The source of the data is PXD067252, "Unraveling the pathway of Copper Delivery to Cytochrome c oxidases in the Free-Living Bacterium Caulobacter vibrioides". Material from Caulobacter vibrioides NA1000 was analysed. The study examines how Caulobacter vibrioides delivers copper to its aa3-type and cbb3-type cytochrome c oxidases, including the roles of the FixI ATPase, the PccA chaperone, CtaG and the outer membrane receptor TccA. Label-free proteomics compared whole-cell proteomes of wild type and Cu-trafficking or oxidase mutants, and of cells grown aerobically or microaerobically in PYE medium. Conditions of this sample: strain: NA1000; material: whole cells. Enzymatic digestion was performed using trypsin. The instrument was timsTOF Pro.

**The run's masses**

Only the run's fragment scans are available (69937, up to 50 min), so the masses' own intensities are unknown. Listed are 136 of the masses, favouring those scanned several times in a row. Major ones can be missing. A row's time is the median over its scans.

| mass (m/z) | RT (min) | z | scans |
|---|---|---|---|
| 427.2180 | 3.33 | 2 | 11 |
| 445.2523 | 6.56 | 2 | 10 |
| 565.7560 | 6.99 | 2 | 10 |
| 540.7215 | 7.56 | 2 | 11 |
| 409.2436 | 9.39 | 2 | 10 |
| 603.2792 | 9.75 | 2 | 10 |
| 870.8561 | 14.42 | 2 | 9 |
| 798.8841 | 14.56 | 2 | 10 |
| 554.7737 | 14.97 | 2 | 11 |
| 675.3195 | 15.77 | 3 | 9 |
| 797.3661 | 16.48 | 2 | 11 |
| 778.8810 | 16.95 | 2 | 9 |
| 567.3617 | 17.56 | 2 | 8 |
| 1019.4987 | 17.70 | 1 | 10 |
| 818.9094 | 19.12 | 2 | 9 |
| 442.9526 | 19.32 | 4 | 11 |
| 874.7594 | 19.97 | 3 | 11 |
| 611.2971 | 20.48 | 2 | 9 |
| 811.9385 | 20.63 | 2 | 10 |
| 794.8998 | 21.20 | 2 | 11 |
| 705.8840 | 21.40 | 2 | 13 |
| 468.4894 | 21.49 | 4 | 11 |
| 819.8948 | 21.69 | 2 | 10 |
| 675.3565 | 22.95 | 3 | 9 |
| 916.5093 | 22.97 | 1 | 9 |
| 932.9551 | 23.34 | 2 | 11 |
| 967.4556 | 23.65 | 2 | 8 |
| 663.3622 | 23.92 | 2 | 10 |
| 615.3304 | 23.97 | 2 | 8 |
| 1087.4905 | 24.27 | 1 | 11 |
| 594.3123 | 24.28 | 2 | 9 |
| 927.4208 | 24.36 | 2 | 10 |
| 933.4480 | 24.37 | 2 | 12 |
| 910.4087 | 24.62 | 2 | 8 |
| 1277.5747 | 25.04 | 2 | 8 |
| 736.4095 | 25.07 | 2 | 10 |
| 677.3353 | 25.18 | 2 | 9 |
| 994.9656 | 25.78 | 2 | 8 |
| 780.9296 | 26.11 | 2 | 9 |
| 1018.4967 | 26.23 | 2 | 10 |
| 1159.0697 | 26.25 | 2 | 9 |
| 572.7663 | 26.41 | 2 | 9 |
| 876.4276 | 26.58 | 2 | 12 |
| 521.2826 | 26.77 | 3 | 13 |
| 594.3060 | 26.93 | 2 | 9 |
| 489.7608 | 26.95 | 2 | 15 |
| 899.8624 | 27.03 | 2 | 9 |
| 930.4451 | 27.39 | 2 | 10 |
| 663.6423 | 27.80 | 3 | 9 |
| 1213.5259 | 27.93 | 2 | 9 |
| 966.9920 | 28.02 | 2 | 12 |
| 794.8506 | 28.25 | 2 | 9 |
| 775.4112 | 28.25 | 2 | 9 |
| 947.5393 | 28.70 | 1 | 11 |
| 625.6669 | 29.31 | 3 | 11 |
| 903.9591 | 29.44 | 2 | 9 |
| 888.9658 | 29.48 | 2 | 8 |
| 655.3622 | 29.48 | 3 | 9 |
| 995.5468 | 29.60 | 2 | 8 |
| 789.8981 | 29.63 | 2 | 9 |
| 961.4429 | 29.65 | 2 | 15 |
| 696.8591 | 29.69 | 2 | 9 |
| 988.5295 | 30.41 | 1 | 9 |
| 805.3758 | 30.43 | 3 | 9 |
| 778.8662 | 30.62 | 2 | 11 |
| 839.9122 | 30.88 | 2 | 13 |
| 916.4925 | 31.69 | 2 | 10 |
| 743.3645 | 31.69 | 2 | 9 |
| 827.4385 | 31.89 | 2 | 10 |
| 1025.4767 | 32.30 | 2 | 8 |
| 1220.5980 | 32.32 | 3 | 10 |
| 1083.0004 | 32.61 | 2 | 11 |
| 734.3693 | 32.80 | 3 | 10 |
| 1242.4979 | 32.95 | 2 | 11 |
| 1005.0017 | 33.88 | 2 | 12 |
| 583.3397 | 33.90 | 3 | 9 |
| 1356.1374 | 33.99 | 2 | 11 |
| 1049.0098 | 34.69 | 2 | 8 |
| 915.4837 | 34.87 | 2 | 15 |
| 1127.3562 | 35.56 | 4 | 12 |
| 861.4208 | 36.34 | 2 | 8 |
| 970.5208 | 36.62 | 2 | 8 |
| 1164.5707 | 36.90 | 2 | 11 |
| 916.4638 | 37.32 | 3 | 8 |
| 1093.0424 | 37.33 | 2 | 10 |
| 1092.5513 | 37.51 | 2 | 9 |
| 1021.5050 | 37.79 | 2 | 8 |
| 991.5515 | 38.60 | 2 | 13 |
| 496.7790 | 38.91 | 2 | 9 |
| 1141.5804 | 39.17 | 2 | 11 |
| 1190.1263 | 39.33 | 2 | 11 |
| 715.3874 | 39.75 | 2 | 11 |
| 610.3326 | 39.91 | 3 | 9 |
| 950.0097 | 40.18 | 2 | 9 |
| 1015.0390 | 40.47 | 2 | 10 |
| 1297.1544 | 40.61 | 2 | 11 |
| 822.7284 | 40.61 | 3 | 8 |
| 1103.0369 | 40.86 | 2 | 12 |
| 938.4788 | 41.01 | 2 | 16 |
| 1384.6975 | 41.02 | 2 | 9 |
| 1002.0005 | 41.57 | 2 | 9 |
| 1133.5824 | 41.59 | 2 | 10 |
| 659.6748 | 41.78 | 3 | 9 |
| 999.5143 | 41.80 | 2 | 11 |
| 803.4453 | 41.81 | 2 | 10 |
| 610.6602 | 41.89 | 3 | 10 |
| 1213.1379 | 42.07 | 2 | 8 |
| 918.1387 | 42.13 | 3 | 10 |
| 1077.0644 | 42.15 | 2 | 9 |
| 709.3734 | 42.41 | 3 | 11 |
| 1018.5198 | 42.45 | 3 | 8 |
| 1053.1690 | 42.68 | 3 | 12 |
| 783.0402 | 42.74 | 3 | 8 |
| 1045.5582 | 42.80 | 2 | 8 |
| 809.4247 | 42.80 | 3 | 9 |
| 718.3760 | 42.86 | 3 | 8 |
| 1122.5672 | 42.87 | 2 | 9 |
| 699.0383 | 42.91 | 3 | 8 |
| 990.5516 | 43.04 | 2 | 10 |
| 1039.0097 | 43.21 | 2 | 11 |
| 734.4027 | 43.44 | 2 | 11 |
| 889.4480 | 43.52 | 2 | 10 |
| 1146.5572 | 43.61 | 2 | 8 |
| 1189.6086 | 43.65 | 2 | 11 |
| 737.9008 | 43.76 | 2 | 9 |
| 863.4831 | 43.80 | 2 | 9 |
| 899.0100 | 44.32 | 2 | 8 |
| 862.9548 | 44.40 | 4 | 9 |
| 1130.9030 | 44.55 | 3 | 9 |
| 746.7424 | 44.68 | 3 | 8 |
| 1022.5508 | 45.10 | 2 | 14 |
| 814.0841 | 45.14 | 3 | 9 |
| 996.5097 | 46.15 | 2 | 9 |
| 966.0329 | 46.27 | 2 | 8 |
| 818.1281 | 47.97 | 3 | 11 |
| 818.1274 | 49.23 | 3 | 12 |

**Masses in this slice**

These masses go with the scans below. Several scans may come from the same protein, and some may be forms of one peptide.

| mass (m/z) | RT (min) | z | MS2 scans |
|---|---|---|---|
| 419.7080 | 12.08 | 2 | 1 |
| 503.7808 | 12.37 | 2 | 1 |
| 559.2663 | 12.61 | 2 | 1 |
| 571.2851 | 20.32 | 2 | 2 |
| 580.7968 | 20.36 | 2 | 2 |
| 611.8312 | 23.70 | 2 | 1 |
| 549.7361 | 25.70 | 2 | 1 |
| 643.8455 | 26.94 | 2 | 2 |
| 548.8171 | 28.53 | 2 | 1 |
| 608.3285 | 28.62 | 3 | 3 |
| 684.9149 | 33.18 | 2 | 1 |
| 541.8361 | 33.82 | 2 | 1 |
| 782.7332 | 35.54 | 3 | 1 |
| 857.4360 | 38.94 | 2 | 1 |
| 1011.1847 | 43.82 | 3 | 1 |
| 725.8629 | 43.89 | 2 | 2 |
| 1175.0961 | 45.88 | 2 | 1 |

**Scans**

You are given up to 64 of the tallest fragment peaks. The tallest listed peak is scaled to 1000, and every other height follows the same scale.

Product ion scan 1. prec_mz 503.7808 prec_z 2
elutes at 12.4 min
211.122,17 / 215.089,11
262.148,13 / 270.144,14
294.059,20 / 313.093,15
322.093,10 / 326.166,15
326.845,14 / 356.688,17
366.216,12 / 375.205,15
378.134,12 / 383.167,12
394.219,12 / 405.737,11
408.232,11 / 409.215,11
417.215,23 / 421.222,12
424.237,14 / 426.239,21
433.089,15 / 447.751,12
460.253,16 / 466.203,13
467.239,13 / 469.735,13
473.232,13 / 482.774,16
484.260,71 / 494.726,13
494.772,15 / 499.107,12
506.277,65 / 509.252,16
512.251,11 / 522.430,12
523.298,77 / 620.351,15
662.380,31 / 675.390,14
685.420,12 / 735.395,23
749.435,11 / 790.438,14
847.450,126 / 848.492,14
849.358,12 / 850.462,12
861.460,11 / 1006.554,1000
Best candidate: AAGGARPPGPR [high]
Annotated peaks: y5^2 = 262.148 | y4-H2O = 408.232 | y4-NH3 = 409.215 | y9-NH3^2 = 424.237 | y4 = 426.239 | b6-NH3 = 467.239 | b6 = 484.260 | precursor-H2O^2 = 494.772 | y5-NH3 = 506.277 | y5 = 523.298 | y6-NH3 = 662.380 | b9 = 735.395 | y8-NH3 = 790.438 | y9-NH3 = 847.450 | precursor = 1006.554

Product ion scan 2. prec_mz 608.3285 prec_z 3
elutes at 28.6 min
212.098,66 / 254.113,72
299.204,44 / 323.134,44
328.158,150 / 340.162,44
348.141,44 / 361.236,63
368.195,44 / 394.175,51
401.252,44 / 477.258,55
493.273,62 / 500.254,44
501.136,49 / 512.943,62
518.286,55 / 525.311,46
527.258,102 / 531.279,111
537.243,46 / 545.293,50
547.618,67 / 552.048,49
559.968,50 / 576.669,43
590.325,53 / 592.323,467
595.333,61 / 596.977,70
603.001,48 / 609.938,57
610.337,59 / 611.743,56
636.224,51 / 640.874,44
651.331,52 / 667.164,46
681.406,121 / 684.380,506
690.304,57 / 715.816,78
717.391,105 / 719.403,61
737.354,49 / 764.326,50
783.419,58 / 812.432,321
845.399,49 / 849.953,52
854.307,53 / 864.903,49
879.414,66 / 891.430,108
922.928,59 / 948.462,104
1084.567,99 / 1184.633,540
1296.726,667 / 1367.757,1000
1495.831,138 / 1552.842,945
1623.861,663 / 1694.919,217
Best candidate: GAAAGQAIVSC(+57.02)RPQLPAR [very high]
Annotated peaks: b5 = 328.158 | b7 = 527.258 | y10^2 = 592.323 | y6 = 681.406 | y12^2 = 684.380 | y15^2 = 812.432 | y9 = 1084.567 | y11 = 1296.726 | y12 = 1367.757 | y13 = 1495.831 | y14 = 1552.842 | y15 = 1623.861 | y16 = 1694.919

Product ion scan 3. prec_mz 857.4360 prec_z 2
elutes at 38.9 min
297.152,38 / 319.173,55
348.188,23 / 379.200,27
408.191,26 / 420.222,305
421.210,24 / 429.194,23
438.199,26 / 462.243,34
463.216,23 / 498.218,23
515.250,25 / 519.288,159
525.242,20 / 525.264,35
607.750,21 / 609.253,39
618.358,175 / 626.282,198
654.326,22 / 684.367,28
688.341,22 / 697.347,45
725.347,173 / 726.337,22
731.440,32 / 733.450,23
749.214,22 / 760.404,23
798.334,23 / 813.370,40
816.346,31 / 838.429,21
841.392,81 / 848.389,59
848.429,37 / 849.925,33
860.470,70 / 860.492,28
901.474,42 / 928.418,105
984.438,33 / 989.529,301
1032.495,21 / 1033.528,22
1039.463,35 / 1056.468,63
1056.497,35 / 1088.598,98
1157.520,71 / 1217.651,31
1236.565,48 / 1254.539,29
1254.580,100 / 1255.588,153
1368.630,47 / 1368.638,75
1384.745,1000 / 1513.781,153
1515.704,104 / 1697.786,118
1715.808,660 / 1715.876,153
Best candidate: no reliable match

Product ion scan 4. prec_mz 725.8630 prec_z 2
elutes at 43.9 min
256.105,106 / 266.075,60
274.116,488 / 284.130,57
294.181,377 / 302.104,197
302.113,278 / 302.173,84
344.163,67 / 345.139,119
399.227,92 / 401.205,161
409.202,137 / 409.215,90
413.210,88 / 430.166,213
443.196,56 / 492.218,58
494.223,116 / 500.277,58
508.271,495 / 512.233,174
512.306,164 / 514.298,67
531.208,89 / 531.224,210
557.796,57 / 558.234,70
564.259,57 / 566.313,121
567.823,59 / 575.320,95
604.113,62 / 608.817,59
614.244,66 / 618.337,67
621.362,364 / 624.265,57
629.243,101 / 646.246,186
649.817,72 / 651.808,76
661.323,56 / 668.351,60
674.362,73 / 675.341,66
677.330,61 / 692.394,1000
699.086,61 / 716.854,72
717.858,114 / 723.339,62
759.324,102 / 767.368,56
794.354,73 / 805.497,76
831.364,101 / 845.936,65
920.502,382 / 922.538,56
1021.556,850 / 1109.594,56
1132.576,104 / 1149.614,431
Best candidate: DWQTDIAIVDFK [very high]
Annotated peaks: a2 = 274.116 | y2 = 294.181 | b2 = 302.113 | int QTD = 345.139 | int TDIA = 401.205 | y3 = 409.215 | b3 = 430.166 | y4 = 508.271 | b4 = 531.224 | y10-H2O^2 = 566.313 | y10^2 = 575.320 | y5 = 621.362 | b5 = 646.246 | y11^2 = 668.351 | y6 = 692.394 | precursor-H2O^2 = 716.854 | b6 = 759.324 | y7 = 805.497 | y8 = 920.502 | y9 = 1021.556 | y10-NH3 = 1132.576 | y10 = 1149.614

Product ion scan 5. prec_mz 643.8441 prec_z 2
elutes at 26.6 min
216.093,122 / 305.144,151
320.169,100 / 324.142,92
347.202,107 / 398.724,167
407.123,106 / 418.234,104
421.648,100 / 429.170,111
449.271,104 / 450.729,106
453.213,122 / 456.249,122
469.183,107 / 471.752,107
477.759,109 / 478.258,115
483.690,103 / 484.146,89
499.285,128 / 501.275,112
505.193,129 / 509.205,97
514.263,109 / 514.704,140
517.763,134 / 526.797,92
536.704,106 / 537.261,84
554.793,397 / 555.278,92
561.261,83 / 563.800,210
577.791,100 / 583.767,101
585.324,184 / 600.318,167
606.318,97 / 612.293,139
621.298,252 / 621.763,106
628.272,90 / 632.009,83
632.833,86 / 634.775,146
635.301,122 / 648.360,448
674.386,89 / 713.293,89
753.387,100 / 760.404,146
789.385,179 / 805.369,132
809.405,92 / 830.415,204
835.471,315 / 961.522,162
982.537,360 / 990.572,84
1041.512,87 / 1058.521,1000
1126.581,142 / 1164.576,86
Best candidate: TKPATPAPAFSGAA [high]
Annotated peaks: y4 = 305.144 | b9^2 = 418.234 | b5 = 499.285 | b12-H2O^2 = 554.793 | b12-NH3^2 = 555.278 | b12^2 = 563.800 | b9 = 835.471 | b10 = 982.537 | b12 = 1126.581

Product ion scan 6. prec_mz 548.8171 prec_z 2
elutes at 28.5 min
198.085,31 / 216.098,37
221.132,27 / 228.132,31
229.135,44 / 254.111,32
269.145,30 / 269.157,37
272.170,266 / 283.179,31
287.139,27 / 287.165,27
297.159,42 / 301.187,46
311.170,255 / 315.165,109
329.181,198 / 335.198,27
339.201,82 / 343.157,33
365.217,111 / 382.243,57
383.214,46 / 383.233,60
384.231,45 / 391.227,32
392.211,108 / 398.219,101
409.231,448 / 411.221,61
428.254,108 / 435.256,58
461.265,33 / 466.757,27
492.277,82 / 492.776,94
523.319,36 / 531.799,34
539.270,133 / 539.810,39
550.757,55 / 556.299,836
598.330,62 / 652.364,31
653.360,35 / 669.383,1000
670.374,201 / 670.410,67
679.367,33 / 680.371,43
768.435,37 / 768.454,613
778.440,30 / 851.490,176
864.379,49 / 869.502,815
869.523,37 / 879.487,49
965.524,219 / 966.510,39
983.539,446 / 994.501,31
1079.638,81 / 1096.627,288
Best candidate: INTVIFHPR [very high]
Annotated peaks: int NT = 216.098 | b2 = 228.132 | y2 = 272.170 | int NTV-H2O = 297.159 | a3 = 301.187 | b3-H2O = 311.170 | int NTV = 315.165 | b3 = 329.181 | y5^2 = 335.198 | y3-NH3 = 392.211 | int IFH = 398.219 | y3 = 409.231 | b4-NH3 = 411.221 | b4 = 428.254 | y7^2 = 435.256 | y8^2 = 492.277 | y8^2+i = 492.776 | b5-H2O = 523.319 | y4-NH3 = 539.270 | precursor-H2O^2 = 539.810 | y4 = 556.299 | y5-NH3 = 652.364 | y5 = 669.383 | y6 = 768.454 | y7-H2O = 851.490 | y7 = 869.502 | y8-H2O = 965.524 | y8-NH3 = 966.510 | y8 = 983.539 | precursor = 1096.627

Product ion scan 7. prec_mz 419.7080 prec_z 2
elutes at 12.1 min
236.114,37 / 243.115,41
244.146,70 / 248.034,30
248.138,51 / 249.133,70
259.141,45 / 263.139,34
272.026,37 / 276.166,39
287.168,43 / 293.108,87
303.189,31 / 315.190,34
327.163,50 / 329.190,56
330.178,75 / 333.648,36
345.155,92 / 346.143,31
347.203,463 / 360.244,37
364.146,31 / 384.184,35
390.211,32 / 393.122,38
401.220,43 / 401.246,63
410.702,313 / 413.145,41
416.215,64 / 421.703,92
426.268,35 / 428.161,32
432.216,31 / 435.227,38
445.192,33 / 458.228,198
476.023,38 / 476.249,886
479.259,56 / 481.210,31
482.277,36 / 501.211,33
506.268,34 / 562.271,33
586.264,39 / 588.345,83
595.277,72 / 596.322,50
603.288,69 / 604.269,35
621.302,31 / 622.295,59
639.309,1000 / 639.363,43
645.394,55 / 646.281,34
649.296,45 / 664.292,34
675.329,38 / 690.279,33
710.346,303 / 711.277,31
Best candidate: QAYEATR [very high]
Annotated peaks: y2-NH3 = 259.141 | y2 = 276.166 | y3-H2O = 329.190 | y3-NH3 = 330.178 | b3-H2O = 345.155 | y3 = 347.203 | int AYE = 364.146 | precursor-H2O^2 = 410.702 | y4 = 476.249 | y5-H2O = 621.302 | y5 = 639.309 | b6-H2O = 646.281 | b6 = 664.292 | y6 = 710.346

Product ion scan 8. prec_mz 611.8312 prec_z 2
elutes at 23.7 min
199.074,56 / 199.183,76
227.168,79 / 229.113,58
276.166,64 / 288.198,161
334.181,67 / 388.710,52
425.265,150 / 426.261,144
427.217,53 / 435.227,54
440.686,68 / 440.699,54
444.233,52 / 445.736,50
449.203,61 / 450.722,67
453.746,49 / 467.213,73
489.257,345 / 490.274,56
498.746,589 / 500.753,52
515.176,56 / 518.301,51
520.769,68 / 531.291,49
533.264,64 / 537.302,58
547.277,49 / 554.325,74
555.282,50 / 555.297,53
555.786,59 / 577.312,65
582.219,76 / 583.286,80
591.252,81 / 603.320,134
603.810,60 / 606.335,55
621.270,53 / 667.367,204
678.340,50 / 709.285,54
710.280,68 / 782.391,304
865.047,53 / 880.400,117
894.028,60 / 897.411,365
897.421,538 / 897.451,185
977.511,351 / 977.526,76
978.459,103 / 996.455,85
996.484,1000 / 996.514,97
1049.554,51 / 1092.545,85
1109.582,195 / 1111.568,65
Best candidate: LLVDDNQHIR [very high]
Annotated peaks: a2 = 199.183 | y2 = 288.198 | y5^2 = 334.181 | y3 = 425.265 | y7-NH3^2 = 440.699 | y7^2 = 449.203 | y8^2 = 498.746 | y9^2 = 555.282 | y9^2+i = 555.786 | precursor-NH3^2 = 603.320 | y5 = 667.367 | y6 = 782.391 | y7-NH3 = 880.400 | y7 = 897.421 | y8-H2O = 978.459 | y8 = 996.484 | y9-NH3 = 1092.545 | y9 = 1109.582

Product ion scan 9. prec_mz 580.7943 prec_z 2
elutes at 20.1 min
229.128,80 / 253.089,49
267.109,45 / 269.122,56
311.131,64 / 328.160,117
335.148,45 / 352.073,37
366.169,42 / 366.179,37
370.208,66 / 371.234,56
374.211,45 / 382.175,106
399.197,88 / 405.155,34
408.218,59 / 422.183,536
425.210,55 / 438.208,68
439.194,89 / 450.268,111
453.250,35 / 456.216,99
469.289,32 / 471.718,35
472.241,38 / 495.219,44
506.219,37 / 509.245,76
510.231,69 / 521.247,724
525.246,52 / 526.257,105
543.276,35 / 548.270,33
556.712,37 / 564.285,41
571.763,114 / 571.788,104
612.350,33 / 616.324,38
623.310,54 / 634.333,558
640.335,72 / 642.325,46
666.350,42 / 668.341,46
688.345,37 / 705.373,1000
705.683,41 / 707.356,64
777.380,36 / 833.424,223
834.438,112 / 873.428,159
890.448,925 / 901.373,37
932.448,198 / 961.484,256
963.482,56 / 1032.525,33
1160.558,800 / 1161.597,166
Against scan 2, this peptide measures about 662.39 Da lighter. Shared peaks include scan 2's b5. Moved by the same mass: scan 2's y9 to 422.183 (y3 here), y11 to 634.333 (y5 here), y12 to 705.373 (y6 here), y13 to 833.424 (y7 here), y14 to 890.448 (y8 here).
Best candidate: GAAAGQAIVSC(+57.02)R [very high]
Annotated peaks: b5 = 328.160 | y2 = 335.148 | int GQAI = 370.208 | y3-NH3 = 405.155 | y7-H2O^2 = 408.218 | y3 = 422.183 | b6-H2O = 438.208 | b6-NH3 = 439.194 | b6 = 456.216 | y9-H2O^2 = 472.241 | b7-H2O = 509.245 | b7-NH3 = 510.231 | y4 = 521.247 | y11-H2O^2 = 543.276 | precursor-H2O^2 = 571.788 | y5-H2O = 616.324 | b8-NH3 = 623.310 | y5 = 634.333 | b8 = 640.335 | y6-NH3 = 688.345 | y6 = 705.373 | y7 = 833.424 | y8-NH3 = 873.428 | y8 = 890.448 | y9 = 961.484 | y10 = 1032.525

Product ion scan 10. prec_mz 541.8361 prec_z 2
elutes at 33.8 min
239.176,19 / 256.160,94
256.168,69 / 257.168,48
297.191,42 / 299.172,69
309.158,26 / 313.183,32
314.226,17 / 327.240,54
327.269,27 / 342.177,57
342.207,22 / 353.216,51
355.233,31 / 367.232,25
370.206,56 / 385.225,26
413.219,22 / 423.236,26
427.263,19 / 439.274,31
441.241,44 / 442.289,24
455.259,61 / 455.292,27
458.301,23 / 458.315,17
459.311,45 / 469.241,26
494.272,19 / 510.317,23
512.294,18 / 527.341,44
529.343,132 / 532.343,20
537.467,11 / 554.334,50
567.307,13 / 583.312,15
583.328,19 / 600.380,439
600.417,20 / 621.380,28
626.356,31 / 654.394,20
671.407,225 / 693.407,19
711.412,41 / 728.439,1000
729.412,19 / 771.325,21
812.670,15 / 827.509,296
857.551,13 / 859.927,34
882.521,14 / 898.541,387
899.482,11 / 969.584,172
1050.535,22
Best candidate: IAAVGAAAAIVR [very high]
Annotated peaks: b3 = 256.168 | int AAVG = 299.172 | a4 = 327.240 | b4 = 355.233 | y4 = 458.315 | y5 = 529.343 | b7 = 554.334 | y6 = 600.380 | y7-NH3 = 654.394 | y7 = 671.407 | y8-NH3 = 711.412 | y8 = 728.439 | y9 = 827.509 | y10 = 898.541 | y11 = 969.584

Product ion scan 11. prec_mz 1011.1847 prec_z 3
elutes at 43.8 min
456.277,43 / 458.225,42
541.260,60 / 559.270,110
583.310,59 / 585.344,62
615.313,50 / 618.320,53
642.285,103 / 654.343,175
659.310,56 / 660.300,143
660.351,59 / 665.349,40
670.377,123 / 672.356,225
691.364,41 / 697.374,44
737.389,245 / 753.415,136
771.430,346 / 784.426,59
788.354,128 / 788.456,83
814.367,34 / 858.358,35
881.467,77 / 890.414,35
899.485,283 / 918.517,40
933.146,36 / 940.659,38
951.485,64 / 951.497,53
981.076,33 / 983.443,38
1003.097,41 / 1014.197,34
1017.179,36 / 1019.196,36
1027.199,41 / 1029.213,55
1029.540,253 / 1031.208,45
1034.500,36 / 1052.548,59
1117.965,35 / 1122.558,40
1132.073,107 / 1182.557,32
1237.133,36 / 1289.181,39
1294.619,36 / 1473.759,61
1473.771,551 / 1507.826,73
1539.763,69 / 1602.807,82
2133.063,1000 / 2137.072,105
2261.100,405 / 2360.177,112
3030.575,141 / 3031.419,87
Best candidate: TDVAATLVQPGQFTEPGPGLTVYAQSIDR [high]
Annotated peaks: b5 = 458.225 | b6-H2O = 541.260 | b6 = 559.270 | y10^2 = 583.310 | y5 = 618.320 | b7-H2O = 654.343 | int PGQFTE = 660.300 | y12^2 = 660.351 | b7 = 672.356 | y14^2 = 737.389 | b8-H2O = 753.415 | b8 = 771.430 | b9-H2O = 881.467 | b9 = 899.485 | y8 = 951.485 | y9 = 1052.548 | y21-NH3^2 = 1122.558 | y23^2 = 1237.133 | y14 = 1473.771 | y15 = 1602.807 | y20 = 2133.063 | y21 = 2261.100 | y22 = 2360.177

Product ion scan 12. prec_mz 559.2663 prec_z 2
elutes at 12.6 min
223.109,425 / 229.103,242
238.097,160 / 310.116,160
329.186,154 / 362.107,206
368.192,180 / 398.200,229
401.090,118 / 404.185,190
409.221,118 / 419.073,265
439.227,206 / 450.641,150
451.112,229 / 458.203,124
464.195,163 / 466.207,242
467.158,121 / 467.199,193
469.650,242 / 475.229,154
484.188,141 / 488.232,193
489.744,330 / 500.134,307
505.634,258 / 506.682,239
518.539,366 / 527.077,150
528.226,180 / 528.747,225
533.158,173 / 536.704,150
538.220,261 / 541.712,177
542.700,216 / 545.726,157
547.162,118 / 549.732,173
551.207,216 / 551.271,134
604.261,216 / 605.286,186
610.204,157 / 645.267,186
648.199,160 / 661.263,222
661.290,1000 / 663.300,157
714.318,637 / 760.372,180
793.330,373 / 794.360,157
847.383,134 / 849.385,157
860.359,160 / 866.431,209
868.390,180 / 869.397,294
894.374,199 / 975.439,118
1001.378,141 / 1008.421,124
Best candidate: AAQSVGEAGDGR [very high]
Annotated peaks: y4 = 404.185 | b5-H2O = 439.227 | y5-NH3 = 458.203 | y5 = 475.229 | y10^2 = 488.232 | y6 = 604.261 | y7 = 661.290 | y8 = 760.372 | y9 = 847.383 | b10-H2O = 868.390 | y10 = 975.439

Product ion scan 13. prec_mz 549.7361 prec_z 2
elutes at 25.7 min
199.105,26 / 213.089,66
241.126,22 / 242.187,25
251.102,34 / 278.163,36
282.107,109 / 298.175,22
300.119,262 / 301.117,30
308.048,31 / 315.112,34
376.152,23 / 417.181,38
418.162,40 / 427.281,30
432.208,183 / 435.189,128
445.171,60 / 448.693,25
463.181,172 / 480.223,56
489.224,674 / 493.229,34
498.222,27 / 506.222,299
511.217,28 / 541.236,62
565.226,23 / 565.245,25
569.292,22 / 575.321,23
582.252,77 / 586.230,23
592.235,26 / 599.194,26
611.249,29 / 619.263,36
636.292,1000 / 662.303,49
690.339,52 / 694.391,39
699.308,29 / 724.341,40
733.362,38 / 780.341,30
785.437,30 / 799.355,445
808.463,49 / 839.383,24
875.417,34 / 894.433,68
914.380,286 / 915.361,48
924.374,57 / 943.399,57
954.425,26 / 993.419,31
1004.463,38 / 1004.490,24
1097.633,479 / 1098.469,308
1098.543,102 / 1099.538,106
Best candidate: SPDYFGPC(+57.02)R [very high]
Annotated peaks: int PD = 213.089 | b3-H2O = 282.107 | b3 = 300.119 | int GPC(+57.02) = 315.112 | int PDY = 376.152 | a4 = 435.189 | b4-H2O = 445.171 | y7-H2O^2 = 448.693 | b4 = 463.181 | y4 = 489.224 | y8^2 = 506.222 | b5-H2O = 592.235 | y5-NH3 = 619.263 | y5 = 636.292 | y6 = 799.355 | y7 = 914.380 | y8-H2O = 993.419 | precursor = 1098.469

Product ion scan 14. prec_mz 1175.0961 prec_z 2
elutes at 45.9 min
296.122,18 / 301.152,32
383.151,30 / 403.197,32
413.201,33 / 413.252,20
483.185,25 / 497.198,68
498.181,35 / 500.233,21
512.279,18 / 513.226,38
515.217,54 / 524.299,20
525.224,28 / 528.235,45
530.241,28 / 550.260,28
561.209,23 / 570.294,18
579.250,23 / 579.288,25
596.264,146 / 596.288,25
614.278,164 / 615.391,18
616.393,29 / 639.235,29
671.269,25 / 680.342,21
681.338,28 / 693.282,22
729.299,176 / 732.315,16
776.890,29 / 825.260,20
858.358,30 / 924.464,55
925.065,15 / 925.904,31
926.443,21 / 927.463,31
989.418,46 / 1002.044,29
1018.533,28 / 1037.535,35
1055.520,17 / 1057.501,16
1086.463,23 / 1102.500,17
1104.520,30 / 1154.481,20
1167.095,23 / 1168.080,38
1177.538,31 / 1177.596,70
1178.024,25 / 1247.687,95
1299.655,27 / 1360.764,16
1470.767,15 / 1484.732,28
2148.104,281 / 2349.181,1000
Best candidate: NSPDTVDPYLPIIMLTGFAER [very high]
Annotated peaks: int PDTV = 413.201 | b5-H2O = 497.198 | b5-NH3 = 498.181 | b5 = 515.217 | y5 = 579.288 | b6-H2O = 596.264 | b6 = 614.278 | y6 = 680.342 | b7 = 729.299 | y8 = 924.464 | b9 = 989.418 | y9 = 1037.535 | b10 = 1102.500 | y11 = 1247.687 | y12 = 1360.764 | y19 = 2148.104 | precursor = 2349.181

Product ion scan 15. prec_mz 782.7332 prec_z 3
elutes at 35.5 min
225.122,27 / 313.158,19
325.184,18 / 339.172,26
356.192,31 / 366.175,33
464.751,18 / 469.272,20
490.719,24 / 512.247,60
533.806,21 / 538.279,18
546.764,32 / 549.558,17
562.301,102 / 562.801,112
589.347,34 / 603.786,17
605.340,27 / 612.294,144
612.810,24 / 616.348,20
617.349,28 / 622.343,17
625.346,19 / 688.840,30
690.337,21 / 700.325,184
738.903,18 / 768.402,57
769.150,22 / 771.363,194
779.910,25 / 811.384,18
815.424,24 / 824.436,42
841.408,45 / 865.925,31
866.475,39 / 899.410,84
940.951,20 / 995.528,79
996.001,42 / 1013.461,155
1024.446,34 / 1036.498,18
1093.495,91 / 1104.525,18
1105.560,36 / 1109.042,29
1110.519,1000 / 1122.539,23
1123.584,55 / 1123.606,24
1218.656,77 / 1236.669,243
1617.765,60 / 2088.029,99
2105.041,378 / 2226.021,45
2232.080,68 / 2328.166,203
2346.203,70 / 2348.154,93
Best candidate: IQNLFIHQELPNGAASTYSSR [very high]
Annotated peaks: b2-NH3 = 225.122 | int LPN = 325.184 | b3-NH3 = 339.172 | b3 = 356.192 | b4 = 469.272 | y4 = 512.247 | y11-H2O^2 = 546.764 | b9^2 = 562.301 | b9^2+i = 562.801 | y12-NH3^2 = 603.786 | y12^2 = 612.294 | b5 = 616.348 | y6 = 700.325 | y7 = 771.363 | b14-NH3^2 = 779.910 | b15-NH3^2 = 815.424 | y16^2 = 865.925 | b7 = 866.475 | y9 = 899.410 | y18^2 = 996.001 | y10 = 1013.461 | y11-NH3 = 1093.495 | b9-H2O = 1105.560 | y11 = 1110.519 | b9 = 1123.584 | b10-H2O = 1218.656 | b10 = 1236.669 | y15 = 1617.765 | y19-NH3 = 2088.029 | y19 = 2105.041

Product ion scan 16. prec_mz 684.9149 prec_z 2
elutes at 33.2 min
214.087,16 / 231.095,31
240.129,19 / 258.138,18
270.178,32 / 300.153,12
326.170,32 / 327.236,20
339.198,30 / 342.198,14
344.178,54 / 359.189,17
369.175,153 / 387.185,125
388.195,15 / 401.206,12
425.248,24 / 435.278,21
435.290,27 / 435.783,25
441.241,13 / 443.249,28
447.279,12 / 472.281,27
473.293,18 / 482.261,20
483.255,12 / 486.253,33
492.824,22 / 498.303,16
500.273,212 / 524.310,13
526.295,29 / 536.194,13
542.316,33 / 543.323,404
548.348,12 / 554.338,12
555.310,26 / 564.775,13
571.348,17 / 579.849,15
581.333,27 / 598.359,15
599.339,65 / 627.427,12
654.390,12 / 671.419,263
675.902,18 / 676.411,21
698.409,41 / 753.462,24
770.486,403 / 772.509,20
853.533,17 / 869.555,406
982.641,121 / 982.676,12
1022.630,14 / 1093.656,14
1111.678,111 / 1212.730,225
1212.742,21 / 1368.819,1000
Best candidate: GVTEIVVKPVTAR [very high]
Annotated peaks: int TE = 231.095 | int TEI-H2O = 326.170 | int TEI = 344.178 | a4 = 359.189 | b4-H2O = 369.175 | b4 = 387.185 | y8^2 = 435.278 | int VTEI = 443.249 | b5-H2O = 482.261 | b5 = 500.273 | y5-NH3 = 526.295 | y5 = 543.323 | a6 = 571.348 | b6-H2O = 581.333 | y11-NH3^2 = 598.359 | b6 = 599.339 | y6-NH3 = 654.390 | y6 = 671.419 | precursor-H2O^2 = 675.902 | b7 = 698.409 | y7-NH3 = 753.462 | y7 = 770.486 | y8 = 869.555 | y9 = 982.641 | b10 = 1022.630 | y10-H2O = 1093.656 | y10 = 1111.678 | y11 = 1212.730 | precursor = 1368.819

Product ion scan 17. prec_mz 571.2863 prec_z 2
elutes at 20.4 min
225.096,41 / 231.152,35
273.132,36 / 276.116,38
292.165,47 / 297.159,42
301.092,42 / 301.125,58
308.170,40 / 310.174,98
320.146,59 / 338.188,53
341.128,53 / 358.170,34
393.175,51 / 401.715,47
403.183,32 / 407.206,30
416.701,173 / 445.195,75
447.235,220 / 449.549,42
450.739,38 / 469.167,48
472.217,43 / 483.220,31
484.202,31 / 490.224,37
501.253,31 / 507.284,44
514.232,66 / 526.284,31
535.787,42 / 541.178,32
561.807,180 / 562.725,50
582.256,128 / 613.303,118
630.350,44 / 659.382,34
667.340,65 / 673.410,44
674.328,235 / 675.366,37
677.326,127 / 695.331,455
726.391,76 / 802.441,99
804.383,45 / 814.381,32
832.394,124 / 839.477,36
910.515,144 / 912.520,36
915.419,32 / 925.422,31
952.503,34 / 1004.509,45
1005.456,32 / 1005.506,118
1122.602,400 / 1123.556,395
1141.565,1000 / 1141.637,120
Best candidate: HSDELLHYK [very high]
Annotated peaks: b2 = 225.096 | y2-H2O = 292.165 | y2 = 310.174 | b7^2 = 416.701 | int SDEL = 445.195 | y3 = 447.235 | b4 = 469.167 | b5 = 582.256 | a6 = 667.340 | y5 = 673.410 | b6-H2O = 677.326 | b6 = 695.331 | y6 = 802.441 | b7-H2O = 814.381 | b7 = 832.394 | y8 = 1004.509 | precursor = 1141.565

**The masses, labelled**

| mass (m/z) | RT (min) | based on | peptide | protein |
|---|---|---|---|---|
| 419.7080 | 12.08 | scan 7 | QAYEATR | hfaE |
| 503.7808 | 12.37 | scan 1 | AAGGARPPGPR | TetR-family transcriptional regulator (A0A0H3CAY2) |
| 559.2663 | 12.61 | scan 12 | AAQSVGEAGDGR | TetR-family transcriptional regulator (A0A0H3CAY2) |
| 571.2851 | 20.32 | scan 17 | HSDELLHYK | YjgP/YjgQ family membrane permease (A0A0H3C867) |
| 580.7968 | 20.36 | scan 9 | GAAAGQAIVSC(+57.02)R | hfaE |
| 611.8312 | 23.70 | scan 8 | LLVDDNQHIR | cleC |
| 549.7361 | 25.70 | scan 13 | SPDYFGPC(+57.02)R | cleC |
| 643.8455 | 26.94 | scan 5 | TKPATPAPAFSGAA | YjgP/YjgQ family membrane permease (A0A0H3C867) |
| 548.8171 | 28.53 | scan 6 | INTVIFHPR | cleC |
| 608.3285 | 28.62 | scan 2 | GAAAGQAIVSC(+57.02)RPQLPAR | hfaE |
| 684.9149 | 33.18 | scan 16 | GVTEIVVKPVTAR | cleC |
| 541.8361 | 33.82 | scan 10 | IAAVGAAAAIVR | YjgP/YjgQ family membrane permease (A0A0H3C867) |
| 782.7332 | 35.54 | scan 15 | IQNLFIHQELPNGAASTYSSR | YjgP/YjgQ family membrane permease (A0A0H3C867) |
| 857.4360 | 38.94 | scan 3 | unknown | - |
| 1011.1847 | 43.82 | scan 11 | TDVAATLVQPGQFTEPGPGLTVYAQSIDR | YjgP/YjgQ family membrane permease (A0A0H3C867) |
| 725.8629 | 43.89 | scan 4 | DWQTDIAIVDFK | cleC |
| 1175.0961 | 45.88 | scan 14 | NSPDTVDPYLPIIMLTGFAER | cleC |

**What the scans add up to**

- Scans 1 and 12: 2 peptides of TetR-family transcriptional regulator (CCNA_02884, A0A0H3CAY2). These scans cover residues 33-55 of its 255 residues.
- Scans 2, 7 and 9: 3 peptides of Holdfast attachment protein (hfaE, A0A0H3C9U6). These scans cover residues 148-154 and 237-254 of its 309 residues.
- Scans 4, 6, 8, 13, 14 and 16: 6 peptides of Single domain receiver protein CleC (cleC, A0A0H3CBT5). These scans cover residues 11-20, 50-61, 76-96, 106-118, 124-132 and 137-145 of its 172 residues.
- Scans 5, 10, 11, 15 and 17: 5 peptides of YjgP/YjgQ family membrane permease (CCNA_01762, A0A0H3C867). These scans cover residues 138-166, 170-190, 236-244, 309-320 and 366-379 of its 379 residues.